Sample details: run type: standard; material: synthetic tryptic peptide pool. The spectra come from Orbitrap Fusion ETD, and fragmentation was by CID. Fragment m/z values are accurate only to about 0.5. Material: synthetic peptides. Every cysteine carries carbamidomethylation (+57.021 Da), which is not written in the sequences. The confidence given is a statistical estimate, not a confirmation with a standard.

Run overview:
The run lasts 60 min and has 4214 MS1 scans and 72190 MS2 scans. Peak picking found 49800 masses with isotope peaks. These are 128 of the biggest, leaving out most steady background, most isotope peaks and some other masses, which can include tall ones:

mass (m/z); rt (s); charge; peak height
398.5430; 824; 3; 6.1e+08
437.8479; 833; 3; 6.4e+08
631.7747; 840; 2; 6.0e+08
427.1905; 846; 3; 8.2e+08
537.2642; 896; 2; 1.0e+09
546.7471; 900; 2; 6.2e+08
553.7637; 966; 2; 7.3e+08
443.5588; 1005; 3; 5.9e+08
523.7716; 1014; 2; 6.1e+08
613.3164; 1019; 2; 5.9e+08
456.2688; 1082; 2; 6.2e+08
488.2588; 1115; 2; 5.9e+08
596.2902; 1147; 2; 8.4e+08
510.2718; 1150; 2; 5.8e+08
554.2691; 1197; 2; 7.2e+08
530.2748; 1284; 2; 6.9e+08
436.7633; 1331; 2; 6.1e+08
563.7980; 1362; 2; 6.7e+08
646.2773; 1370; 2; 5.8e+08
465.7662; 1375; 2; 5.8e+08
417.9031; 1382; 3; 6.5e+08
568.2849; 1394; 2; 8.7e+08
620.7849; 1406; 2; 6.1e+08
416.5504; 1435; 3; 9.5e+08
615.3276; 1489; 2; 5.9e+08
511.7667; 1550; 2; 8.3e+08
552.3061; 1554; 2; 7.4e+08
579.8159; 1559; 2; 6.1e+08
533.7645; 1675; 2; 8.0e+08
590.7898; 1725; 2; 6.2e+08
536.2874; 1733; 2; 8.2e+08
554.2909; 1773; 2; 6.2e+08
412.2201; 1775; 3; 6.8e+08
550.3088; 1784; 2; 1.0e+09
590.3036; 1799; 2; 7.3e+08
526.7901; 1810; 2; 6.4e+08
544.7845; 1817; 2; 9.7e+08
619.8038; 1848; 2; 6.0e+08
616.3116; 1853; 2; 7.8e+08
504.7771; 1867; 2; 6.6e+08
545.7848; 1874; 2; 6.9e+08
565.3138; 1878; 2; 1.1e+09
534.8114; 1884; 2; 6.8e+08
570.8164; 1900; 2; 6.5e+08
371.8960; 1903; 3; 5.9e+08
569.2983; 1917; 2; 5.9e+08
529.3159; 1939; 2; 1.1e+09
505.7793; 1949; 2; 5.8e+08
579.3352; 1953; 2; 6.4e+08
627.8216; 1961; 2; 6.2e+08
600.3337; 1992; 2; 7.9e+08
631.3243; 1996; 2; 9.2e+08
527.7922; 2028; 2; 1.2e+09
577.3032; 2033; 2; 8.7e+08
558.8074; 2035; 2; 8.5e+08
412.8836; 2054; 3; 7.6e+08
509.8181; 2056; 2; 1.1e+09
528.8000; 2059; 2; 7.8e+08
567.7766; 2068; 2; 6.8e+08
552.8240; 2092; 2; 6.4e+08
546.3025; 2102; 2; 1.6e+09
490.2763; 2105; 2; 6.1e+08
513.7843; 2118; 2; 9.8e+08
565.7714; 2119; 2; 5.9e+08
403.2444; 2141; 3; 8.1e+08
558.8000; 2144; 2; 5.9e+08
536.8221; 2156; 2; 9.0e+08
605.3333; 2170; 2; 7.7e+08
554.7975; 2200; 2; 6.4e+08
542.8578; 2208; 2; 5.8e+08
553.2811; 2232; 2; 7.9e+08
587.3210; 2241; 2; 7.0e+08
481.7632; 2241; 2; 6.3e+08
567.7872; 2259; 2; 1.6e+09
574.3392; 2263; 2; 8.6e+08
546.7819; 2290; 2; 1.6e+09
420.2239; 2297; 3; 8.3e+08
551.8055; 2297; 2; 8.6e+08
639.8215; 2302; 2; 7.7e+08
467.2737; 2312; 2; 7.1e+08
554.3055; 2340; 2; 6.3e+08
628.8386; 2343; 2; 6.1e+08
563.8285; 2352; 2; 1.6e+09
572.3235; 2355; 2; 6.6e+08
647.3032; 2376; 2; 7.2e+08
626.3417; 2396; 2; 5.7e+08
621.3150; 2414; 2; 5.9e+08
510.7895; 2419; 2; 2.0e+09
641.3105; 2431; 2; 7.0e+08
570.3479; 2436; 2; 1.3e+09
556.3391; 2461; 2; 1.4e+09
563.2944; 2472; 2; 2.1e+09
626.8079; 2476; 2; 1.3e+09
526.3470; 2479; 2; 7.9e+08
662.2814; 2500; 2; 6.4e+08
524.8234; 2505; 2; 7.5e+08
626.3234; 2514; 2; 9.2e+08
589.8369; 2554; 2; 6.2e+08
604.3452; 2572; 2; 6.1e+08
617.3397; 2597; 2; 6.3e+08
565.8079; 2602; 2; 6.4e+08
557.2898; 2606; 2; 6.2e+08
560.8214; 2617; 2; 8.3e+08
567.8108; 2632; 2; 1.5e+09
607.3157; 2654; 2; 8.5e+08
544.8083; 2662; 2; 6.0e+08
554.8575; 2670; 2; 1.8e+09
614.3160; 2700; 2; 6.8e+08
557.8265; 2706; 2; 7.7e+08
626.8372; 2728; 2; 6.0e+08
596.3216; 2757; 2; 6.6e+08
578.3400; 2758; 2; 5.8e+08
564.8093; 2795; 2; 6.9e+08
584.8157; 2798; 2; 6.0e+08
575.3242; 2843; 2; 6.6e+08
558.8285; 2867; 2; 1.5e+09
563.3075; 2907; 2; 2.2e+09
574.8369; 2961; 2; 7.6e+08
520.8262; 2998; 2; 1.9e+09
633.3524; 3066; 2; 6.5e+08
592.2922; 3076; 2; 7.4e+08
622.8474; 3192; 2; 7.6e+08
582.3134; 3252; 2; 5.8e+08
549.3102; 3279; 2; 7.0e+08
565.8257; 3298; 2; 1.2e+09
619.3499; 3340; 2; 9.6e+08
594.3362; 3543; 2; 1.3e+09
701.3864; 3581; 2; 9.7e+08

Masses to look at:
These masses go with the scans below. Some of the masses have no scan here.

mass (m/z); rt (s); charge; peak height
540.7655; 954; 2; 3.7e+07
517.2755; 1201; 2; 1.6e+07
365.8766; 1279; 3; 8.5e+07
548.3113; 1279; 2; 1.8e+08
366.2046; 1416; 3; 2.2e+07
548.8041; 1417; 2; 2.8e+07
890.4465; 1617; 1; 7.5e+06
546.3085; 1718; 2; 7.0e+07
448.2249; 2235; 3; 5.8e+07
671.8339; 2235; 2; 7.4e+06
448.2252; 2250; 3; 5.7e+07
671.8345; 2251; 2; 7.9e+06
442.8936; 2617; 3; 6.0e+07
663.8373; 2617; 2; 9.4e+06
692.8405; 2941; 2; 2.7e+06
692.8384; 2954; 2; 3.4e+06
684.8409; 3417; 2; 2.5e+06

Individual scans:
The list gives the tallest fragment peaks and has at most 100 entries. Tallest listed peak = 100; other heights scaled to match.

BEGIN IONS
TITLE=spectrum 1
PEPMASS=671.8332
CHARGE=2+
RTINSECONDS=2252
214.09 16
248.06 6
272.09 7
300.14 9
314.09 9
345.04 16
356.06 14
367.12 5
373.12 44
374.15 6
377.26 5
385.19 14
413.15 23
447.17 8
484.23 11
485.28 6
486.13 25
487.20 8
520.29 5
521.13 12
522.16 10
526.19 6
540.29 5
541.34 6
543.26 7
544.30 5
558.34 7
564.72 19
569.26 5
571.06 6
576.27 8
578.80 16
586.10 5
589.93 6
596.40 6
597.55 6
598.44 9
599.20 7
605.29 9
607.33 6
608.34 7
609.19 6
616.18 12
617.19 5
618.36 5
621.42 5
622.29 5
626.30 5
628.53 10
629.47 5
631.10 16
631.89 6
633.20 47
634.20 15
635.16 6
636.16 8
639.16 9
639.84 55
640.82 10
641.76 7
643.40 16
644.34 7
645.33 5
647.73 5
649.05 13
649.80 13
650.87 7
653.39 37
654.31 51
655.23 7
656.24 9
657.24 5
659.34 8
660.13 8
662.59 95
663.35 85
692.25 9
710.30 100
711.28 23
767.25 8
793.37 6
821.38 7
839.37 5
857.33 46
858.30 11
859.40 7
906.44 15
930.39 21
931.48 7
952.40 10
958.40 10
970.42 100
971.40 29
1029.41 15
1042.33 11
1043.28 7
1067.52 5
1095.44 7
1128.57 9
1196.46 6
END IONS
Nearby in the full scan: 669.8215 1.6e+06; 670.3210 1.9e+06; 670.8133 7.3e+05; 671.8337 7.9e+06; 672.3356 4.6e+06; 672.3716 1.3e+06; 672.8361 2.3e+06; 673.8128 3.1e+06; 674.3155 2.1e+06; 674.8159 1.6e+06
Possible sequences:
1. WWLM(ox)PEVHTK (0.99)
Fragment matches: y2 at 248.06; a2 at 345.04; y3-18 at 367.12; b2 at 373.12; b2 isotope at 374.15; y3 at 385.19; y4 at 484.23; b3 at 486.13; b3 isotope at 487.20; y9^2 at 578.80; a4 at 605.29; b4 at 633.20; b4 isotope at 634.20; p-18^2 at 662.59; y6-18 at 692.25; y6 at 710.30; y6 isotope at 711.28; y7-18 at 839.37; y7 at 857.33; y7 isotope at 858.30; a7 at 930.39; y8-18 at 952.40; b7 at 958.40; y8 at 970.42; y8 isotope at 971.40; b8 at 1095.44; b9 at 1196.46

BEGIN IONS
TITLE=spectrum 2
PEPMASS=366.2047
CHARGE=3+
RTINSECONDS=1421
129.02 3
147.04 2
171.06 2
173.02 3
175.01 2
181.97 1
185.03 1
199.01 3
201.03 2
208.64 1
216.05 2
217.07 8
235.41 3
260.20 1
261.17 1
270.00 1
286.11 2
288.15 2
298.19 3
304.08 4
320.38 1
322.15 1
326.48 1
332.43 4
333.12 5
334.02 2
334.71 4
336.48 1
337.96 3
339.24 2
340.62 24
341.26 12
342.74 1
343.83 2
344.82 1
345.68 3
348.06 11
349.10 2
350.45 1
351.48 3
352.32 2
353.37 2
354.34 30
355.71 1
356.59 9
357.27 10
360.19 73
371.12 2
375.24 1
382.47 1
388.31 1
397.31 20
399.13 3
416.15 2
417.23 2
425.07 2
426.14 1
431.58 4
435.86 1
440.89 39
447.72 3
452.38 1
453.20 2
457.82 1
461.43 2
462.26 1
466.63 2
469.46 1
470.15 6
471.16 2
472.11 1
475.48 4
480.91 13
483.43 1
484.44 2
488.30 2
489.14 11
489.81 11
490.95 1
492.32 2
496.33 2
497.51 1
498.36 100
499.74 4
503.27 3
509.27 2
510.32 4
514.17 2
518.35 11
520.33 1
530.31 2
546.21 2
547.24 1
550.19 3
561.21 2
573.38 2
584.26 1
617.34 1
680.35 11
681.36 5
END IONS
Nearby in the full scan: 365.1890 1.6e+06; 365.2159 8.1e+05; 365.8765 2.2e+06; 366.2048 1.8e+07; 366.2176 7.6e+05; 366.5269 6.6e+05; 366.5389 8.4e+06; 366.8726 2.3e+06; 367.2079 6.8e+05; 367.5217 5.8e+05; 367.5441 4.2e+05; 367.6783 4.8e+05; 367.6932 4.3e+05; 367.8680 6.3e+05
Possible sequences:
1. TN(deam)SLPLHSVK (0.99)
Fragment matches: y1-18 at 129.02; b2-18 at 199.01; b2 at 217.07; b3 at 304.08; y3 at 333.12; y6^2 at 340.62; p-18^3 at 360.19; y7^2 at 397.31; b4-18 at 399.13; y8^2 at 440.89; y4 at 470.15; y4 isotope at 471.16; y9-18^2 at 489.14; y9^2 at 498.36; b5 at 514.17; y6 at 680.35; y6 isotope at 681.36

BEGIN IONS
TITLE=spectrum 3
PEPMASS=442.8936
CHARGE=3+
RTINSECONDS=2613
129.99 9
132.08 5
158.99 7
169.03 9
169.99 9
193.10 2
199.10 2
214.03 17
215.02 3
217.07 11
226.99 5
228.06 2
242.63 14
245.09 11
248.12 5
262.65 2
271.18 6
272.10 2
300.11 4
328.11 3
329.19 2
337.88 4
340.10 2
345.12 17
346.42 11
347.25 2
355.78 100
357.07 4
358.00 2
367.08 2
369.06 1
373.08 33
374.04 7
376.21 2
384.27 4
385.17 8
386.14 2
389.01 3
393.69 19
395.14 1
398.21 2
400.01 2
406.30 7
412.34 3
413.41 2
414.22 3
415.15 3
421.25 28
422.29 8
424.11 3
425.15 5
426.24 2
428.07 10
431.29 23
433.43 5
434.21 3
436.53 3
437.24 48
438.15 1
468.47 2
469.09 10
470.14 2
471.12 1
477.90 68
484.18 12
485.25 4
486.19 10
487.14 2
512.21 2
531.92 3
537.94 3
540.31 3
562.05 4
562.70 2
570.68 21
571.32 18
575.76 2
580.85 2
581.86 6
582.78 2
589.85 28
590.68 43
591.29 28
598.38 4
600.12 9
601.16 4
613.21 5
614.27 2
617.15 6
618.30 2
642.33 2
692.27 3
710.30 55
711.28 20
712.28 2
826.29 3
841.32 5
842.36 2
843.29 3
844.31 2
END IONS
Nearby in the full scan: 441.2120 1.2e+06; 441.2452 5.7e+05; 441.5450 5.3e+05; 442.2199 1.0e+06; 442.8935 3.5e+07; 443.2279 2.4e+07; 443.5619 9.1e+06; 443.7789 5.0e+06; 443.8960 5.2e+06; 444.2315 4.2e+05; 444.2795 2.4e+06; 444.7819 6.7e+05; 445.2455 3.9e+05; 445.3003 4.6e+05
Against scan 1, this peptide measures about 15.99 Da lighter. Recurring here: scan 1's b2, b3, y2, y3, y4 and y6. Moved by the same mass, divided by the ion's charge: scan 1's b4 to 617.15, y7 to 841.32, y9^2 to 570.68.
Possible sequences:
1. WWLMPEVHTK (0.99)
Fragment matches: y1-17 at 129.99; y4^2 at 242.63; y2 at 248.12; a2 at 345.12; y6^2 at 355.78; b2 at 373.08; b2 isotope at 374.04; y3 at 385.17; y3 isotope at 386.14; y7^2 at 421.25; p-18^3 at 437.24; y8^2 at 477.90; y4 at 484.18; y4 isotope at 485.25; b3 at 486.19; b3 isotope at 487.14; y9^2 at 570.68; b9^2 at 590.68; y5 at 613.21; y5 isotope at 614.27; b4 at 617.15; b4 isotope at 618.30; y6 at 710.30; y6 isotope at 711.28; y7 at 841.32; y7 isotope at 842.36; b6 at 843.29; b6 isotope at 844.31

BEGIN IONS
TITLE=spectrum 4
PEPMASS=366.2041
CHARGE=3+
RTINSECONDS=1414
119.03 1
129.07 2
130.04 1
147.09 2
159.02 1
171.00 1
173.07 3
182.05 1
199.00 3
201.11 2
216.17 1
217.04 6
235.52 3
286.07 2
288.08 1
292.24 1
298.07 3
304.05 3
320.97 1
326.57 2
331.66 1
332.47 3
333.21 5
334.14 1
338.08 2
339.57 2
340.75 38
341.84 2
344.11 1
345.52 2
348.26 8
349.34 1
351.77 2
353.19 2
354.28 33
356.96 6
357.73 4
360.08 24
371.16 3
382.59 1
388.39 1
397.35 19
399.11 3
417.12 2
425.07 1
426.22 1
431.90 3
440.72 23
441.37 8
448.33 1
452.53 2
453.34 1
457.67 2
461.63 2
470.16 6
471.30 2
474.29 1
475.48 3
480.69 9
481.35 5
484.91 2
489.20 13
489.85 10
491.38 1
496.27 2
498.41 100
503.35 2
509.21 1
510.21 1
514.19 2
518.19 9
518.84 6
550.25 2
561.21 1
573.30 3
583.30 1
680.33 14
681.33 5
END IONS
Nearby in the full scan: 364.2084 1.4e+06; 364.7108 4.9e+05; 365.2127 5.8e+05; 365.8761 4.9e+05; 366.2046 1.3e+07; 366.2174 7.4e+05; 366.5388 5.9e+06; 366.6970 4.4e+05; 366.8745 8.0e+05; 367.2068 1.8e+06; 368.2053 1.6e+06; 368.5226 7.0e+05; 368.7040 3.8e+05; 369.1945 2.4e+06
The same precursor as scan 2 and at about the same time. The peaks in common include scan 2's b5, y3, y4, y6, y6^2, y7^2, y8^2 and y9^2.
Possible sequences:
1. TN(deam)SLPLHSVK (0.99)
Fragment matches: b2-18 at 199.00; b2 at 217.04; b3 at 304.05; y3 at 333.21; y6^2 at 340.75; p-18^3 at 360.08; y7^2 at 397.35; b4-18 at 399.11; b4 at 417.12; y8^2 at 440.72; y4 at 470.16; y4 isotope at 471.30; y9-18^2 at 489.20; y9^2 at 498.41; b5 at 514.19; y6 at 680.33; y6 isotope at 681.33

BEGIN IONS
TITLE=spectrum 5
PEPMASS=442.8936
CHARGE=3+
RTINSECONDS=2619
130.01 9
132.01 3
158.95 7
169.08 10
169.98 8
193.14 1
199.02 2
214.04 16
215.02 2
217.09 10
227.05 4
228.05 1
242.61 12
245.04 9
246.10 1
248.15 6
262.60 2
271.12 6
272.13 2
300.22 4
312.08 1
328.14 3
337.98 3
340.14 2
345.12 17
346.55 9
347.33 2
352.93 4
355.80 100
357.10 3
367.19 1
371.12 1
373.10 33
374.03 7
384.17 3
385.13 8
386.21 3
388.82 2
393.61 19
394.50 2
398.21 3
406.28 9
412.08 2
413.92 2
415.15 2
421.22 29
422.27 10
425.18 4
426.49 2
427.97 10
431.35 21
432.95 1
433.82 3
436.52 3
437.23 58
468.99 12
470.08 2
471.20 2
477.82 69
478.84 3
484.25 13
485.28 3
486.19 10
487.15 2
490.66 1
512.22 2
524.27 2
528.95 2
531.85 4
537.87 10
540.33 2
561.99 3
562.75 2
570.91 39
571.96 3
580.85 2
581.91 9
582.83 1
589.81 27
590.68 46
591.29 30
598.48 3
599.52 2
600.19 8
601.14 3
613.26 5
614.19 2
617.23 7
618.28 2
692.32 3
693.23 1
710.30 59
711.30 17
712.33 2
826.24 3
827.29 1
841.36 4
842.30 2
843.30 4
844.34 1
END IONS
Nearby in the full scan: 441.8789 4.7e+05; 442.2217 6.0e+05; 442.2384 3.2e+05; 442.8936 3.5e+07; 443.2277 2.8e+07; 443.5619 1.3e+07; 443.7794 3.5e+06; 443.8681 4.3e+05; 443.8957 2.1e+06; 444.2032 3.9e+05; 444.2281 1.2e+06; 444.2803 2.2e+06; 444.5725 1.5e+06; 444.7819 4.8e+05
Same precursor as scan 3 and at about the same time. The peaks in common include that scan's y4^2, y5, y6, y6^2, y7, y7^2, y8^2 and y9^2.
Possible sequences:
1. WWLMPEVHTK (0.99)
Fragment matches: y1-17 at 130.01; y4^2 at 242.61; y2 at 248.15; a2 at 345.12; y6^2 at 355.80; b2 at 373.10; b2 isotope at 374.03; y3 at 385.13; y7^2 at 421.22; p-18^3 at 437.23; y8^2 at 477.82; y4 at 484.25; y4 isotope at 485.28; b3 at 486.19; b3 isotope at 487.15; b8^2 at 540.33; y9^2 at 570.91; b9-18^2 at 581.91; b9^2 at 590.68; y5 at 613.26; y5 isotope at 614.19; b4 at 617.23; b4 isotope at 618.28; y6 at 710.30; y6 isotope at 711.30; y7 at 841.36; y7 isotope at 842.30; b6 at 843.30; b6 isotope at 844.34

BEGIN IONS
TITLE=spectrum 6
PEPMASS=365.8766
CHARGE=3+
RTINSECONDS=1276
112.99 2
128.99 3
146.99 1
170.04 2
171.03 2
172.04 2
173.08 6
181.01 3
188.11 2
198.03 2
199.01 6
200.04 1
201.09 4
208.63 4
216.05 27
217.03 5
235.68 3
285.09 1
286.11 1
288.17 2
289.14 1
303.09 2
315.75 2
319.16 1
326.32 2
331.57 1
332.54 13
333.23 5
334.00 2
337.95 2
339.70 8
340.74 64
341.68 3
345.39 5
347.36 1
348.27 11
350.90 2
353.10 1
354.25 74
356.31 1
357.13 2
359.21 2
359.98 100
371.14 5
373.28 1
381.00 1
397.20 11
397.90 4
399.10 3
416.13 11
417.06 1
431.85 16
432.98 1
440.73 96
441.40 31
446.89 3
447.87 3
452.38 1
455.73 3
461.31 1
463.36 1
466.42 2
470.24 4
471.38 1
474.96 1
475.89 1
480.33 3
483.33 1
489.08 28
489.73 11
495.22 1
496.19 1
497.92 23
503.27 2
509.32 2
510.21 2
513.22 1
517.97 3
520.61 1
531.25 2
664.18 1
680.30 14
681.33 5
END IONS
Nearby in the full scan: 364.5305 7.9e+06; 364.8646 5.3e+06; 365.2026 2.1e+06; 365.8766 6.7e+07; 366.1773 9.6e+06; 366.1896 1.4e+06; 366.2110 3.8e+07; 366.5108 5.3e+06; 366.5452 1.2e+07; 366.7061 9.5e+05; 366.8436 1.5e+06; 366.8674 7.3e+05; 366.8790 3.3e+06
Compared with scan 4, the neutral mass is about 0.98 Da lighter. Shared peaks include scan 4's y3, y4, y6, y6^2, y7^2, y8^2 and y9^2.
Possible sequences:
1. TNSLPLHSVK (0.99)
Fragment matches: b2-17 at 199.01; b2 at 216.05; b3 at 303.09; y9^3 or y6-17^2 at 332.54; y3 at 333.23; y6^2 at 340.74; p-18^3 at 359.98; y7^2 at 397.20; b4 at 416.13; b4 isotope at 417.06; y8-18^2 at 431.85; y8^2 at 440.73; y4 at 470.24; y4 isotope at 471.38; y9^2 at 497.92; y6 at 680.30; y6 isotope at 681.33

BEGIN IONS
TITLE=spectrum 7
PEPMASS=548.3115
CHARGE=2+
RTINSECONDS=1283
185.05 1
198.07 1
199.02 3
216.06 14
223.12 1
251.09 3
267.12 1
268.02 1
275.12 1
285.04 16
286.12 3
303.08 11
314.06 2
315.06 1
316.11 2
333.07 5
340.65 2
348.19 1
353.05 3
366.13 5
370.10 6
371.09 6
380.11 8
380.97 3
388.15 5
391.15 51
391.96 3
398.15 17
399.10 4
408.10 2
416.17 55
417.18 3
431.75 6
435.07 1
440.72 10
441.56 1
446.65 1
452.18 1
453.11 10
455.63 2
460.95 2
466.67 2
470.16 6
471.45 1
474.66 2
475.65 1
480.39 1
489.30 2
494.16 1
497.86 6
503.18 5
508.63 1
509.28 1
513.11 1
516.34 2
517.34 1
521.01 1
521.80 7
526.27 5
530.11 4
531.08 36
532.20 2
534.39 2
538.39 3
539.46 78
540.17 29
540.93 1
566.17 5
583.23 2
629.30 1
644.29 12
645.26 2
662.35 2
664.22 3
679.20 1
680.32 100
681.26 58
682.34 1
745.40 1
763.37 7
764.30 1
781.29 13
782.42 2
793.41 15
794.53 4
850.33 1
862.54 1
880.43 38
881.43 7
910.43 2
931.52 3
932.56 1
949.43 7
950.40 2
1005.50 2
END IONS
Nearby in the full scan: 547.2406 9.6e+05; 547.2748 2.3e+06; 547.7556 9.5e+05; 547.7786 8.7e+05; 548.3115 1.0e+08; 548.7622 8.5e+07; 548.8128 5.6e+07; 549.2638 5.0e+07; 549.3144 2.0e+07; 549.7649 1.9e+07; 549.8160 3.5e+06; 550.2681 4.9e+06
Same neutral mass as scan 6, at another charge and at about the same time. The peaks in common include that scan's b2, b3, b4, y3, y4, y6, y8^2 and y9^2.
Possible sequences:
1. TNSLPLHSVK (0.99)
Fragment matches: b2-17 at 199.02; b2 at 216.06; b3-18 at 285.04; b3 at 303.08; y3 at 333.07; a4 at 388.15; b4-18 at 398.15; b4 at 416.17; b4 isotope at 417.18; y8^2 at 440.72; y4-17 at 453.11; y4 at 470.16; y9^2 at 497.86; p-18^2 at 539.46; p-17^2 at 540.17; y6-18 at 662.35; y6 at 680.32; y6 isotope at 681.26; b7 at 763.37; b7 isotope at 764.30; y7 at 793.41; y7 isotope at 794.53; y8 at 880.43; y8 isotope at 881.43; b9-18 at 931.52; b9-18 isotope at 932.56; b9 at 949.43; b9 isotope at 950.40

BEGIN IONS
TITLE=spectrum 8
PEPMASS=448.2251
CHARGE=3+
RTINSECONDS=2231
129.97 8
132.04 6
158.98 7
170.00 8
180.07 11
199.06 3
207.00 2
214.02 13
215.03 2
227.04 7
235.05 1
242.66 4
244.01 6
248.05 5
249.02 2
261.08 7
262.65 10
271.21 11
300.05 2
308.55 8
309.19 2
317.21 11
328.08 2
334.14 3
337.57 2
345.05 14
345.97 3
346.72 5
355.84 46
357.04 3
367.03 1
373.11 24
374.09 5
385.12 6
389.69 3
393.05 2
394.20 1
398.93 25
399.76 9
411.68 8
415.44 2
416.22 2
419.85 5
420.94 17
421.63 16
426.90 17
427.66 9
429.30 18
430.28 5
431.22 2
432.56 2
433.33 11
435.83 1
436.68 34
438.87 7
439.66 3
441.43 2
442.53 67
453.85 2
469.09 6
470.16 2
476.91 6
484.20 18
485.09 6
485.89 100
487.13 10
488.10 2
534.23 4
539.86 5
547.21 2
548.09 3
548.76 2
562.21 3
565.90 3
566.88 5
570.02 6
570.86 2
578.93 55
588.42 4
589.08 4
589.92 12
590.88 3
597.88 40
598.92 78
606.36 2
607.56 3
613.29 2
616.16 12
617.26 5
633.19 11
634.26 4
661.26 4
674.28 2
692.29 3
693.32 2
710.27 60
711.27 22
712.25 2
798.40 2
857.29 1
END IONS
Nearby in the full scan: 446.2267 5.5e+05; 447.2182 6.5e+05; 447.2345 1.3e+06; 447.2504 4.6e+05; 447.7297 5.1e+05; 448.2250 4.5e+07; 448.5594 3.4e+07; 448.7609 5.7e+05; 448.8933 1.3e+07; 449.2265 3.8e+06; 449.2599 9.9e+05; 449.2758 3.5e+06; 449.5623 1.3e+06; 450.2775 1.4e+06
Same neutral mass as scan 1, in a different charge state and at about the same time. Recurring here: scan 1's b2, b4, y2, y3, y4, y6 and y9^2.
Possible sequences:
1. WWLM(ox)PEVHTK (0.99)
Fragment matches: y1-17 at 129.97; y2 at 248.05; b4^2 at 317.21; a2 at 345.05; y6^2 at 355.84; b2 at 373.11; b2 isotope at 374.09; y3 at 385.12; y7^2 at 429.30; p-18^3 at 442.53; y4 at 484.20; y4 isotope at 485.09; y8^2 at 485.89; y9^2 at 578.93; b9-18^2 at 589.92; b9^2 at 598.92; y5 at 613.29; b4 at 633.19; b4 isotope at 634.26; y6 at 710.27; y6 isotope at 711.27

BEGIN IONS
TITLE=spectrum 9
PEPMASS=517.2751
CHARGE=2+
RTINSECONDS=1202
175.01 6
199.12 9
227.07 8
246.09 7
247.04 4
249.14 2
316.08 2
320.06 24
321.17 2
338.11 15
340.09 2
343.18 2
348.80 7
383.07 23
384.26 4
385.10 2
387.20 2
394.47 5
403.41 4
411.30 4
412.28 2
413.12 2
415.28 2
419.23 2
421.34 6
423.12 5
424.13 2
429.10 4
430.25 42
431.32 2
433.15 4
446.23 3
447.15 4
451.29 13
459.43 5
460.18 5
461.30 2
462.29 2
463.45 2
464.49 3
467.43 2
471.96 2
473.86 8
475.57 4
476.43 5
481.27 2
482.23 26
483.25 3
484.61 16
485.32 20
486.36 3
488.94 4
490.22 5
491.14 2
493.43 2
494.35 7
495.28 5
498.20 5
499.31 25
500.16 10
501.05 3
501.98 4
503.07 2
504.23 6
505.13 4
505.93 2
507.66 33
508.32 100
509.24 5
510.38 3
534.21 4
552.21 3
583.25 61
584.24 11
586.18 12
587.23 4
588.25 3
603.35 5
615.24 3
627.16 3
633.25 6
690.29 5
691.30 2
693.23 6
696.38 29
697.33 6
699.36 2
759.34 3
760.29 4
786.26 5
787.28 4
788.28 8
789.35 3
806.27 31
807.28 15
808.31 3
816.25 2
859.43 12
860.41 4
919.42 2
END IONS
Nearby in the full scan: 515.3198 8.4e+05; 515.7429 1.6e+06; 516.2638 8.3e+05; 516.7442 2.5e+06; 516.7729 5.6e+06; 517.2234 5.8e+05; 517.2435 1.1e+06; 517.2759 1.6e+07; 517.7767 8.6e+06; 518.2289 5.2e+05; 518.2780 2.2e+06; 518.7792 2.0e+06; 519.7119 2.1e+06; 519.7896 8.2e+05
Possible sequences:
1. SSYLTVHAR (0.99)
Fragment matches: y2 at 246.09; b3-18 at 320.06; b3 at 338.11; y3 at 383.07; y3 isotope at 384.26; y7^2 or b8^2 at 430.25; b4-18 at 433.15; b4 at 451.29; y4 at 482.23; y4 isotope at 483.25; p-18^2 at 508.32; b5-18 at 534.21; b5 at 552.21; y5 at 583.25; y5 isotope at 584.24; b6-18 at 633.25; y6 at 696.38; y6 isotope at 697.33; b7 at 788.28; b7 isotope at 789.35; y7 or b8 at 859.43

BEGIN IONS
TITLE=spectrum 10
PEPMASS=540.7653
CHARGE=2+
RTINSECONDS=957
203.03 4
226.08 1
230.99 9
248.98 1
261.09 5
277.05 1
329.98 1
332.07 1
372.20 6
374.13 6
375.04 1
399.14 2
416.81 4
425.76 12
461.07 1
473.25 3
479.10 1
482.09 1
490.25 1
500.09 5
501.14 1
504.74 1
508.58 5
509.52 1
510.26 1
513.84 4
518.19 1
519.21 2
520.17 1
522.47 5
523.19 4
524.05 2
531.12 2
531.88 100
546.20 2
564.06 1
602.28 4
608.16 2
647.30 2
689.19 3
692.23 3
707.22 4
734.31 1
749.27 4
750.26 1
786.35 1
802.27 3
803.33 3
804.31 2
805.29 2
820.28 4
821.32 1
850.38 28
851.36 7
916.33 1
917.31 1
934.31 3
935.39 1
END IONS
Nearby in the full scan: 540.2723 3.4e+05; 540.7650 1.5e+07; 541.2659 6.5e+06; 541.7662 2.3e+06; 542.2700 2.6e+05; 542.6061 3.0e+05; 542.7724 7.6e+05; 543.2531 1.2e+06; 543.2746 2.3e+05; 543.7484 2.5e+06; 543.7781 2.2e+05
Possible sequences:
1. TETM(ox)EVINK (0.99)
Fragment matches: a2 at 203.03; b2 at 230.99; y2 at 261.09; y3 at 374.13; y3 isotope at 375.04; y7^2 at 425.76; y4 at 473.25; p-18^2 at 531.88; y5 at 602.28; b6-18 at 689.19; b6 at 707.22; y6 at 749.27; y6 isotope at 750.26; b7-18 at 802.27; b7 at 820.28; b7 isotope at 821.32; y7 at 850.38; y7 isotope at 851.36; b8 at 934.31; b8 isotope at 935.39

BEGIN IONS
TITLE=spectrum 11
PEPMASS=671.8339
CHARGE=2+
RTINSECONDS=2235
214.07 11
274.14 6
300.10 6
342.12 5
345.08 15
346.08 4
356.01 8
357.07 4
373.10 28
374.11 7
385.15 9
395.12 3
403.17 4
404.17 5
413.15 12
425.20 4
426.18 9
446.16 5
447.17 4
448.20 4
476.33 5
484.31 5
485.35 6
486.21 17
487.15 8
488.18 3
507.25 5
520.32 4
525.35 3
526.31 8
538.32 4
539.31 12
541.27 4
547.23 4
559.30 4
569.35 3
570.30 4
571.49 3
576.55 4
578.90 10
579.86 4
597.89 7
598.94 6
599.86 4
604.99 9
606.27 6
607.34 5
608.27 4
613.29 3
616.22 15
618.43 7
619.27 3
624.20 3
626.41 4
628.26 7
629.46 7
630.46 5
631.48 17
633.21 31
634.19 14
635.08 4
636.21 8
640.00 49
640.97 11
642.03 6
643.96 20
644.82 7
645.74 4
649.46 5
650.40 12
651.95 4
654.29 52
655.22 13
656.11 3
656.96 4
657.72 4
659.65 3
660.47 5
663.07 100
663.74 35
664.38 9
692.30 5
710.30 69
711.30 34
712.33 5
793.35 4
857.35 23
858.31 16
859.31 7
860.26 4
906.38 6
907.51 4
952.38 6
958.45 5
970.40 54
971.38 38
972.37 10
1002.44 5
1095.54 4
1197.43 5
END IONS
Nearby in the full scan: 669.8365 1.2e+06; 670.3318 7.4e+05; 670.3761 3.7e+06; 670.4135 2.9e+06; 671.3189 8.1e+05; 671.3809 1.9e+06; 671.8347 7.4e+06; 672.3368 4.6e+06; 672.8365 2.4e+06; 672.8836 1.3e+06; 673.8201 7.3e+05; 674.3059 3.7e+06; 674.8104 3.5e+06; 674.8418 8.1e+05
The same neutral mass as scan 8, in a different charge state and at about the same time. Shared peaks include scan 8's b2, b4, y3, y4, y5, y6 and y9^2.
Possible sequences:
1. WWLM(ox)PEVHTK (0.99)
Fragment matches: a2 at 345.08; b2 at 373.10; b2 isotope at 374.11; y3 at 385.15; y4 at 484.31; b3 at 486.21; y9^2 at 578.90; y5 at 613.29; b4-17 at 616.22; b4 at 633.21; b4 isotope at 634.19; p-18^2 at 663.07; p-17^2 at 663.74; y6-18 at 692.30; y6 at 710.30; y6 isotope at 711.30; y7 at 857.35; y7 isotope at 858.31; y8-18 at 952.38; b7 at 958.45; y8 at 970.40; y8 isotope at 971.38; b8 at 1095.54

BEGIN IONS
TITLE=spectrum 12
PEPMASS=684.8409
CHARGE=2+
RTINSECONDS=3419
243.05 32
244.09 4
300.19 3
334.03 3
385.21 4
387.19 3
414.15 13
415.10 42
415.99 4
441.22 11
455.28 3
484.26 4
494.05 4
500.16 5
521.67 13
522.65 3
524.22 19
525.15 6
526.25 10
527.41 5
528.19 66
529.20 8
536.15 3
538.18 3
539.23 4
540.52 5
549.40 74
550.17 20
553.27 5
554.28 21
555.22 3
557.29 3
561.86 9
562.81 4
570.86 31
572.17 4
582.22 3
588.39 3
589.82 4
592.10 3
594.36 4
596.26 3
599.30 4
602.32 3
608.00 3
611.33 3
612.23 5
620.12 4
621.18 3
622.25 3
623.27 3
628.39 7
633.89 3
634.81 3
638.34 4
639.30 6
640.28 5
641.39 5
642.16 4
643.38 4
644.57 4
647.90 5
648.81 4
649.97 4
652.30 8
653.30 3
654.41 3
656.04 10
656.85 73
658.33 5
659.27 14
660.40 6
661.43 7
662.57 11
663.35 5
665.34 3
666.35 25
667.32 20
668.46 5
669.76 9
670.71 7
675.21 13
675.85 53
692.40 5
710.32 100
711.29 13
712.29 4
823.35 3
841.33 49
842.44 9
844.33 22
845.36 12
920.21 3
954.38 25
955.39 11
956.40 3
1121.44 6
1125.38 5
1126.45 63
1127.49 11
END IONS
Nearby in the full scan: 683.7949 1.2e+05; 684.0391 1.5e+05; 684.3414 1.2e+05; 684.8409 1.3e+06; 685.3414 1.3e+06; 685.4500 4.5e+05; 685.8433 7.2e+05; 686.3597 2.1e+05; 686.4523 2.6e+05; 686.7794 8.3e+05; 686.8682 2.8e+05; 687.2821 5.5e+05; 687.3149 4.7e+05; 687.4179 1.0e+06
Against scan 3, this peptide measures about 42.01 Da heavier. Recurring here: scan 3's y3, y4, y6, y7 and y9^2. Shifted by that mass: that scan's b2 to 415.10, b3 to 528.19, b4 to 659.27.
Possible sequences:
1. (ac)-WWLMPEVHTK (0.90)
Fragment matches: y3 at 385.21; a2 at 387.19; b2 at 415.10; b2 isotope at 415.99; y4 at 484.26; a3 at 500.16; b3 at 528.19; b3 isotope at 529.20; y9^2 at 570.86; y5-17 at 596.26; b4 at 659.27; b4 isotope at 660.40; p-18^2 at 675.85; y6-18 at 692.40; y6 at 710.32; y6 isotope at 711.29; y7-18 at 823.35; y7 at 841.33; y7 isotope at 842.44; y8 at 954.38; y8 isotope at 955.39; b8 at 1121.44

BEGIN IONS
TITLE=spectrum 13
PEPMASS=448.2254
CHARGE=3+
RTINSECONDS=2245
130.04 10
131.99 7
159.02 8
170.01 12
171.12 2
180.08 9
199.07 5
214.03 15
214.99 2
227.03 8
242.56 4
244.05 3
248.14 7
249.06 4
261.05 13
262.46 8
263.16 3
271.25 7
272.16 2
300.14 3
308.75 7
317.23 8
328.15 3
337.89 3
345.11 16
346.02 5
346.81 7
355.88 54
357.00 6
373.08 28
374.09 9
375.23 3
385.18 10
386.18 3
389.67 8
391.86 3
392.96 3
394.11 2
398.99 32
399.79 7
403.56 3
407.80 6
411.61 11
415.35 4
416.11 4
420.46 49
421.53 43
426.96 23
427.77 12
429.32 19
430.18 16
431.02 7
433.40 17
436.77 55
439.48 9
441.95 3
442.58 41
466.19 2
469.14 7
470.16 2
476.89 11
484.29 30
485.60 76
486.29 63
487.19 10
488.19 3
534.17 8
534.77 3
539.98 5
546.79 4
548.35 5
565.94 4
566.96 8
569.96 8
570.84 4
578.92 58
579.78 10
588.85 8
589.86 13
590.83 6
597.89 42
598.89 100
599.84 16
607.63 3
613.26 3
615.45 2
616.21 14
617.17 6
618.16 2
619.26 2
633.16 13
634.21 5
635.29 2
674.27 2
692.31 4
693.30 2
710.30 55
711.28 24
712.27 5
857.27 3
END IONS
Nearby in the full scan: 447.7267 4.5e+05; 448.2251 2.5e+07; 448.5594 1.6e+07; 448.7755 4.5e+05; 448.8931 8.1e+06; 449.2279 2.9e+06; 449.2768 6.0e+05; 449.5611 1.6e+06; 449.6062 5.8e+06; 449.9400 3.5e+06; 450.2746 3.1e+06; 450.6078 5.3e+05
Same precursor as scan 8 and at about the same time. The peaks in common include that scan's y3, y4, y5, y6, y6^2, y7^2, y8^2 and y9^2.
Possible sequences:
1. WWLM(ox)PEVHTK (0.99)
Fragment matches: y1-17 at 130.04; y2 at 248.14; a2 at 345.11; y6^2 at 355.88; b2 at 373.08; b2 isotope at 374.09; y3 at 385.18; y3 isotope at 386.18; y7^2 at 429.32; p-18^3 at 442.58; y8-18^2 at 476.89; y4 at 484.29; y8^2 at 485.60; y9-18^2 at 569.96; y9^2 at 578.92; b9-18^2 at 589.86; b9^2 at 598.89; y5 at 613.26; b4 at 633.16; b4 isotope at 634.21; y6 at 710.30; y6 isotope at 711.28

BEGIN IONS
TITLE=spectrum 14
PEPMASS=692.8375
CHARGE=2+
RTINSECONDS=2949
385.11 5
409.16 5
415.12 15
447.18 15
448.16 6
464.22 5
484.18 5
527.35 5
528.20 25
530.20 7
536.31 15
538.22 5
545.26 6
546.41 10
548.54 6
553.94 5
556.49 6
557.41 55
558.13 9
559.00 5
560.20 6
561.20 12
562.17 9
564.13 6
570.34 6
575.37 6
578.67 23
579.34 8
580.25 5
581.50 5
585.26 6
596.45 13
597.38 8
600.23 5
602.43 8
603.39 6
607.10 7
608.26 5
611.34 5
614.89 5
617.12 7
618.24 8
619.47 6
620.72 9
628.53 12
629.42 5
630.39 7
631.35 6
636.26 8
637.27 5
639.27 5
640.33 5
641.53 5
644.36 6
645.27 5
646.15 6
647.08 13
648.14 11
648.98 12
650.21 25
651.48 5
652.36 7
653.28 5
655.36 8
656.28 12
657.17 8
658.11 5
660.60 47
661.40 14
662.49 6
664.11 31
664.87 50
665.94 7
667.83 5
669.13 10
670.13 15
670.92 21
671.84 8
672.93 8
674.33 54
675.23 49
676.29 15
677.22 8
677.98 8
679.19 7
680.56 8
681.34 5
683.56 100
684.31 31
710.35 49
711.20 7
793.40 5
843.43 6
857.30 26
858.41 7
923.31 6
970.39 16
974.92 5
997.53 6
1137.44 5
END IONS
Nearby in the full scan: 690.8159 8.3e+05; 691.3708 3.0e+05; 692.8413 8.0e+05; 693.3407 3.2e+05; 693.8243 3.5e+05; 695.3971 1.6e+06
Against scan 12, this peptide measures about 15.99 Da heavier. Recurring here: scan 12's b2, b3, y3, y4 and y6. Shifted by that mass, divided by the ion's charge: that scan's b8 to 1137.44, y7 to 857.30, y8 to 970.39, y9^2 to 578.67.
Possible sequences:
1. (ac)-WWLM(ox)PEVHTK (0.90)
Fragment matches: y3 at 385.11; b2 at 415.12; y4 at 484.18; b3 at 528.20; y9^2 at 578.67; p-18^2 at 683.56; y6 at 710.35; y6 isotope at 711.20; y7 at 857.30; y7 isotope at 858.41; y8 at 970.39; b8 at 1137.44

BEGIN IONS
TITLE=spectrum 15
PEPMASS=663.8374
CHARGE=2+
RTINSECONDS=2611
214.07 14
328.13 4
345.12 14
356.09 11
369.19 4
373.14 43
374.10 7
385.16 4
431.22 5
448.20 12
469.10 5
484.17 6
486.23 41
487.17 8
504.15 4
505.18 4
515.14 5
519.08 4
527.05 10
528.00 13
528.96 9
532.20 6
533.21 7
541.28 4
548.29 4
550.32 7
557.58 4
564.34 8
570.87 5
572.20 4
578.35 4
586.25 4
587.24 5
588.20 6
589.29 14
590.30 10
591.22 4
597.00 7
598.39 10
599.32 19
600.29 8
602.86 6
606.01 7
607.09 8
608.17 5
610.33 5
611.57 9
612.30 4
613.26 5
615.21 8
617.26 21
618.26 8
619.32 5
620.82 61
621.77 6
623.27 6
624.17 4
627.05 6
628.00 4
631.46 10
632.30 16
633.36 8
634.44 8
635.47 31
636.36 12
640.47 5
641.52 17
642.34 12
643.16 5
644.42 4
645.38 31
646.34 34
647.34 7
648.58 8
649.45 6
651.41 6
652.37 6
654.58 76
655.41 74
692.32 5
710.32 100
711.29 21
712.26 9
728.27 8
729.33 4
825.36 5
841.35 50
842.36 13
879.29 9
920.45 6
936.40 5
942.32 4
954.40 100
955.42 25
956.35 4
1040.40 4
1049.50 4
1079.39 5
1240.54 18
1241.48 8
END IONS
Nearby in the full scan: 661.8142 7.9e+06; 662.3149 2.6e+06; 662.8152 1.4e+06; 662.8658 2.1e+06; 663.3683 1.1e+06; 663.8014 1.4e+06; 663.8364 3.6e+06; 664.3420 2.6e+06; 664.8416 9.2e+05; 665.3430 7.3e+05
The same neutral mass as scan 3, at another charge and at about the same time. The peaks in common include scan 3's b2, b3, b4, y3, y4, y5, y6 and y7.
Possible sequences:
1. WWLMPEVHTK (0.99)
Fragment matches: a2 at 345.12; b2-17 or y6^2 at 356.09; b2 at 373.14; b2 isotope at 374.10; y3 at 385.16; y4 at 484.17; b3 at 486.23; b3 isotope at 487.17; a4 at 589.29; b4-18 at 599.32; b4-18 isotope at 600.29; y5 at 613.26; b4 at 617.26; b4 isotope at 618.26; p-18^2 at 654.58; y6-18 at 692.32; y6 at 710.32; y6 isotope at 711.29; b6-18 at 825.36; y7 at 841.35; y7 isotope at 842.36; y8-18 at 936.40; b7 at 942.32; y8 at 954.40; y8 isotope at 955.42; b8 at 1079.39

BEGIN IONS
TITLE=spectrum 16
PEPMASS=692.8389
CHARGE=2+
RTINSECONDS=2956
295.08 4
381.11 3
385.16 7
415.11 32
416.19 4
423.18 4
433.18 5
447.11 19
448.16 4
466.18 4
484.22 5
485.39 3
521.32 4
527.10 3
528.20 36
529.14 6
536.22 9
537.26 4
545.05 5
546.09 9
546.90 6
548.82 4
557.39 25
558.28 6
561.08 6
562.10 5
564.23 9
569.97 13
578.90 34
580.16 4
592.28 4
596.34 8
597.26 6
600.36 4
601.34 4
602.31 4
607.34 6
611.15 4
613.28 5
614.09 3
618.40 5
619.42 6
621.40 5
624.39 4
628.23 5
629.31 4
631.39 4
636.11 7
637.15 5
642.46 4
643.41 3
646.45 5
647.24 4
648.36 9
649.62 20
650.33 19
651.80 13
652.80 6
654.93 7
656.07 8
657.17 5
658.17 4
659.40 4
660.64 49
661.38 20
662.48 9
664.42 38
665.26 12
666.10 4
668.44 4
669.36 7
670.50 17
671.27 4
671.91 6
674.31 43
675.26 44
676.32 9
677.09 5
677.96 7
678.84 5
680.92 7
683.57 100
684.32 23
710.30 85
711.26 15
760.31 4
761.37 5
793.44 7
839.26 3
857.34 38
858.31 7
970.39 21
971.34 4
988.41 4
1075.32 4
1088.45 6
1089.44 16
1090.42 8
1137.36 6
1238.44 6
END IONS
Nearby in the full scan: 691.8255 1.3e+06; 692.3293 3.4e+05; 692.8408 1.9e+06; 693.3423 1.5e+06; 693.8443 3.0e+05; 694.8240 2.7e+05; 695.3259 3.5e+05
The same precursor as scan 14 and at about the same time. Shared peaks include that scan's b3, b8, y3, y4, y6, y7, y8 and y9^2.
Possible sequences:
1. (ac)-WWLM(ox)PEVHTK (0.90)
Fragment matches: y3 at 385.16; b2 at 415.11; b2 isotope at 416.19; y4-18 at 466.18; y4 at 484.22; b3 at 528.20; b3 isotope at 529.14; y9-18^2 at 569.97; y9^2 at 578.90; y5 at 613.28; b4 at 675.26; b4 isotope at 676.32; p-18^2 at 683.57; y6 at 710.30; y6 isotope at 711.26; y7 at 857.34; y7 isotope at 858.31; y8 at 970.39; y8 isotope at 971.34; b8 at 1137.36; b9 at 1238.44

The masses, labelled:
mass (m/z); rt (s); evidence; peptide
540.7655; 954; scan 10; TETM(ox)EVINK
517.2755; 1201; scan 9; SSYLTVHAR
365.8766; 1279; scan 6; TNSLPLHSVK
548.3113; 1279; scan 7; TNSLPLHSVK
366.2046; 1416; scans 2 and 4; TN(deam)SLPLHSVK
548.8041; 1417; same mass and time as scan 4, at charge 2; TN(deam)SLPLHSVK
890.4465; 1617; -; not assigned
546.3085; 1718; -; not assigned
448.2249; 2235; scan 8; WWLM(ox)PEVHTK
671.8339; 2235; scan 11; WWLM(ox)PEVHTK
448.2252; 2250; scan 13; WWLM(ox)PEVHTK
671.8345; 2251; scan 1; WWLM(ox)PEVHTK
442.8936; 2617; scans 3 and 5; WWLMPEVHTK
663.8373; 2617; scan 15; WWLMPEVHTK
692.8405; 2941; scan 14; (ac)-WWLM(ox)PEVHTK
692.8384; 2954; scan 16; (ac)-WWLM(ox)PEVHTK
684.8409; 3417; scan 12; (ac)-WWLMPEVHTK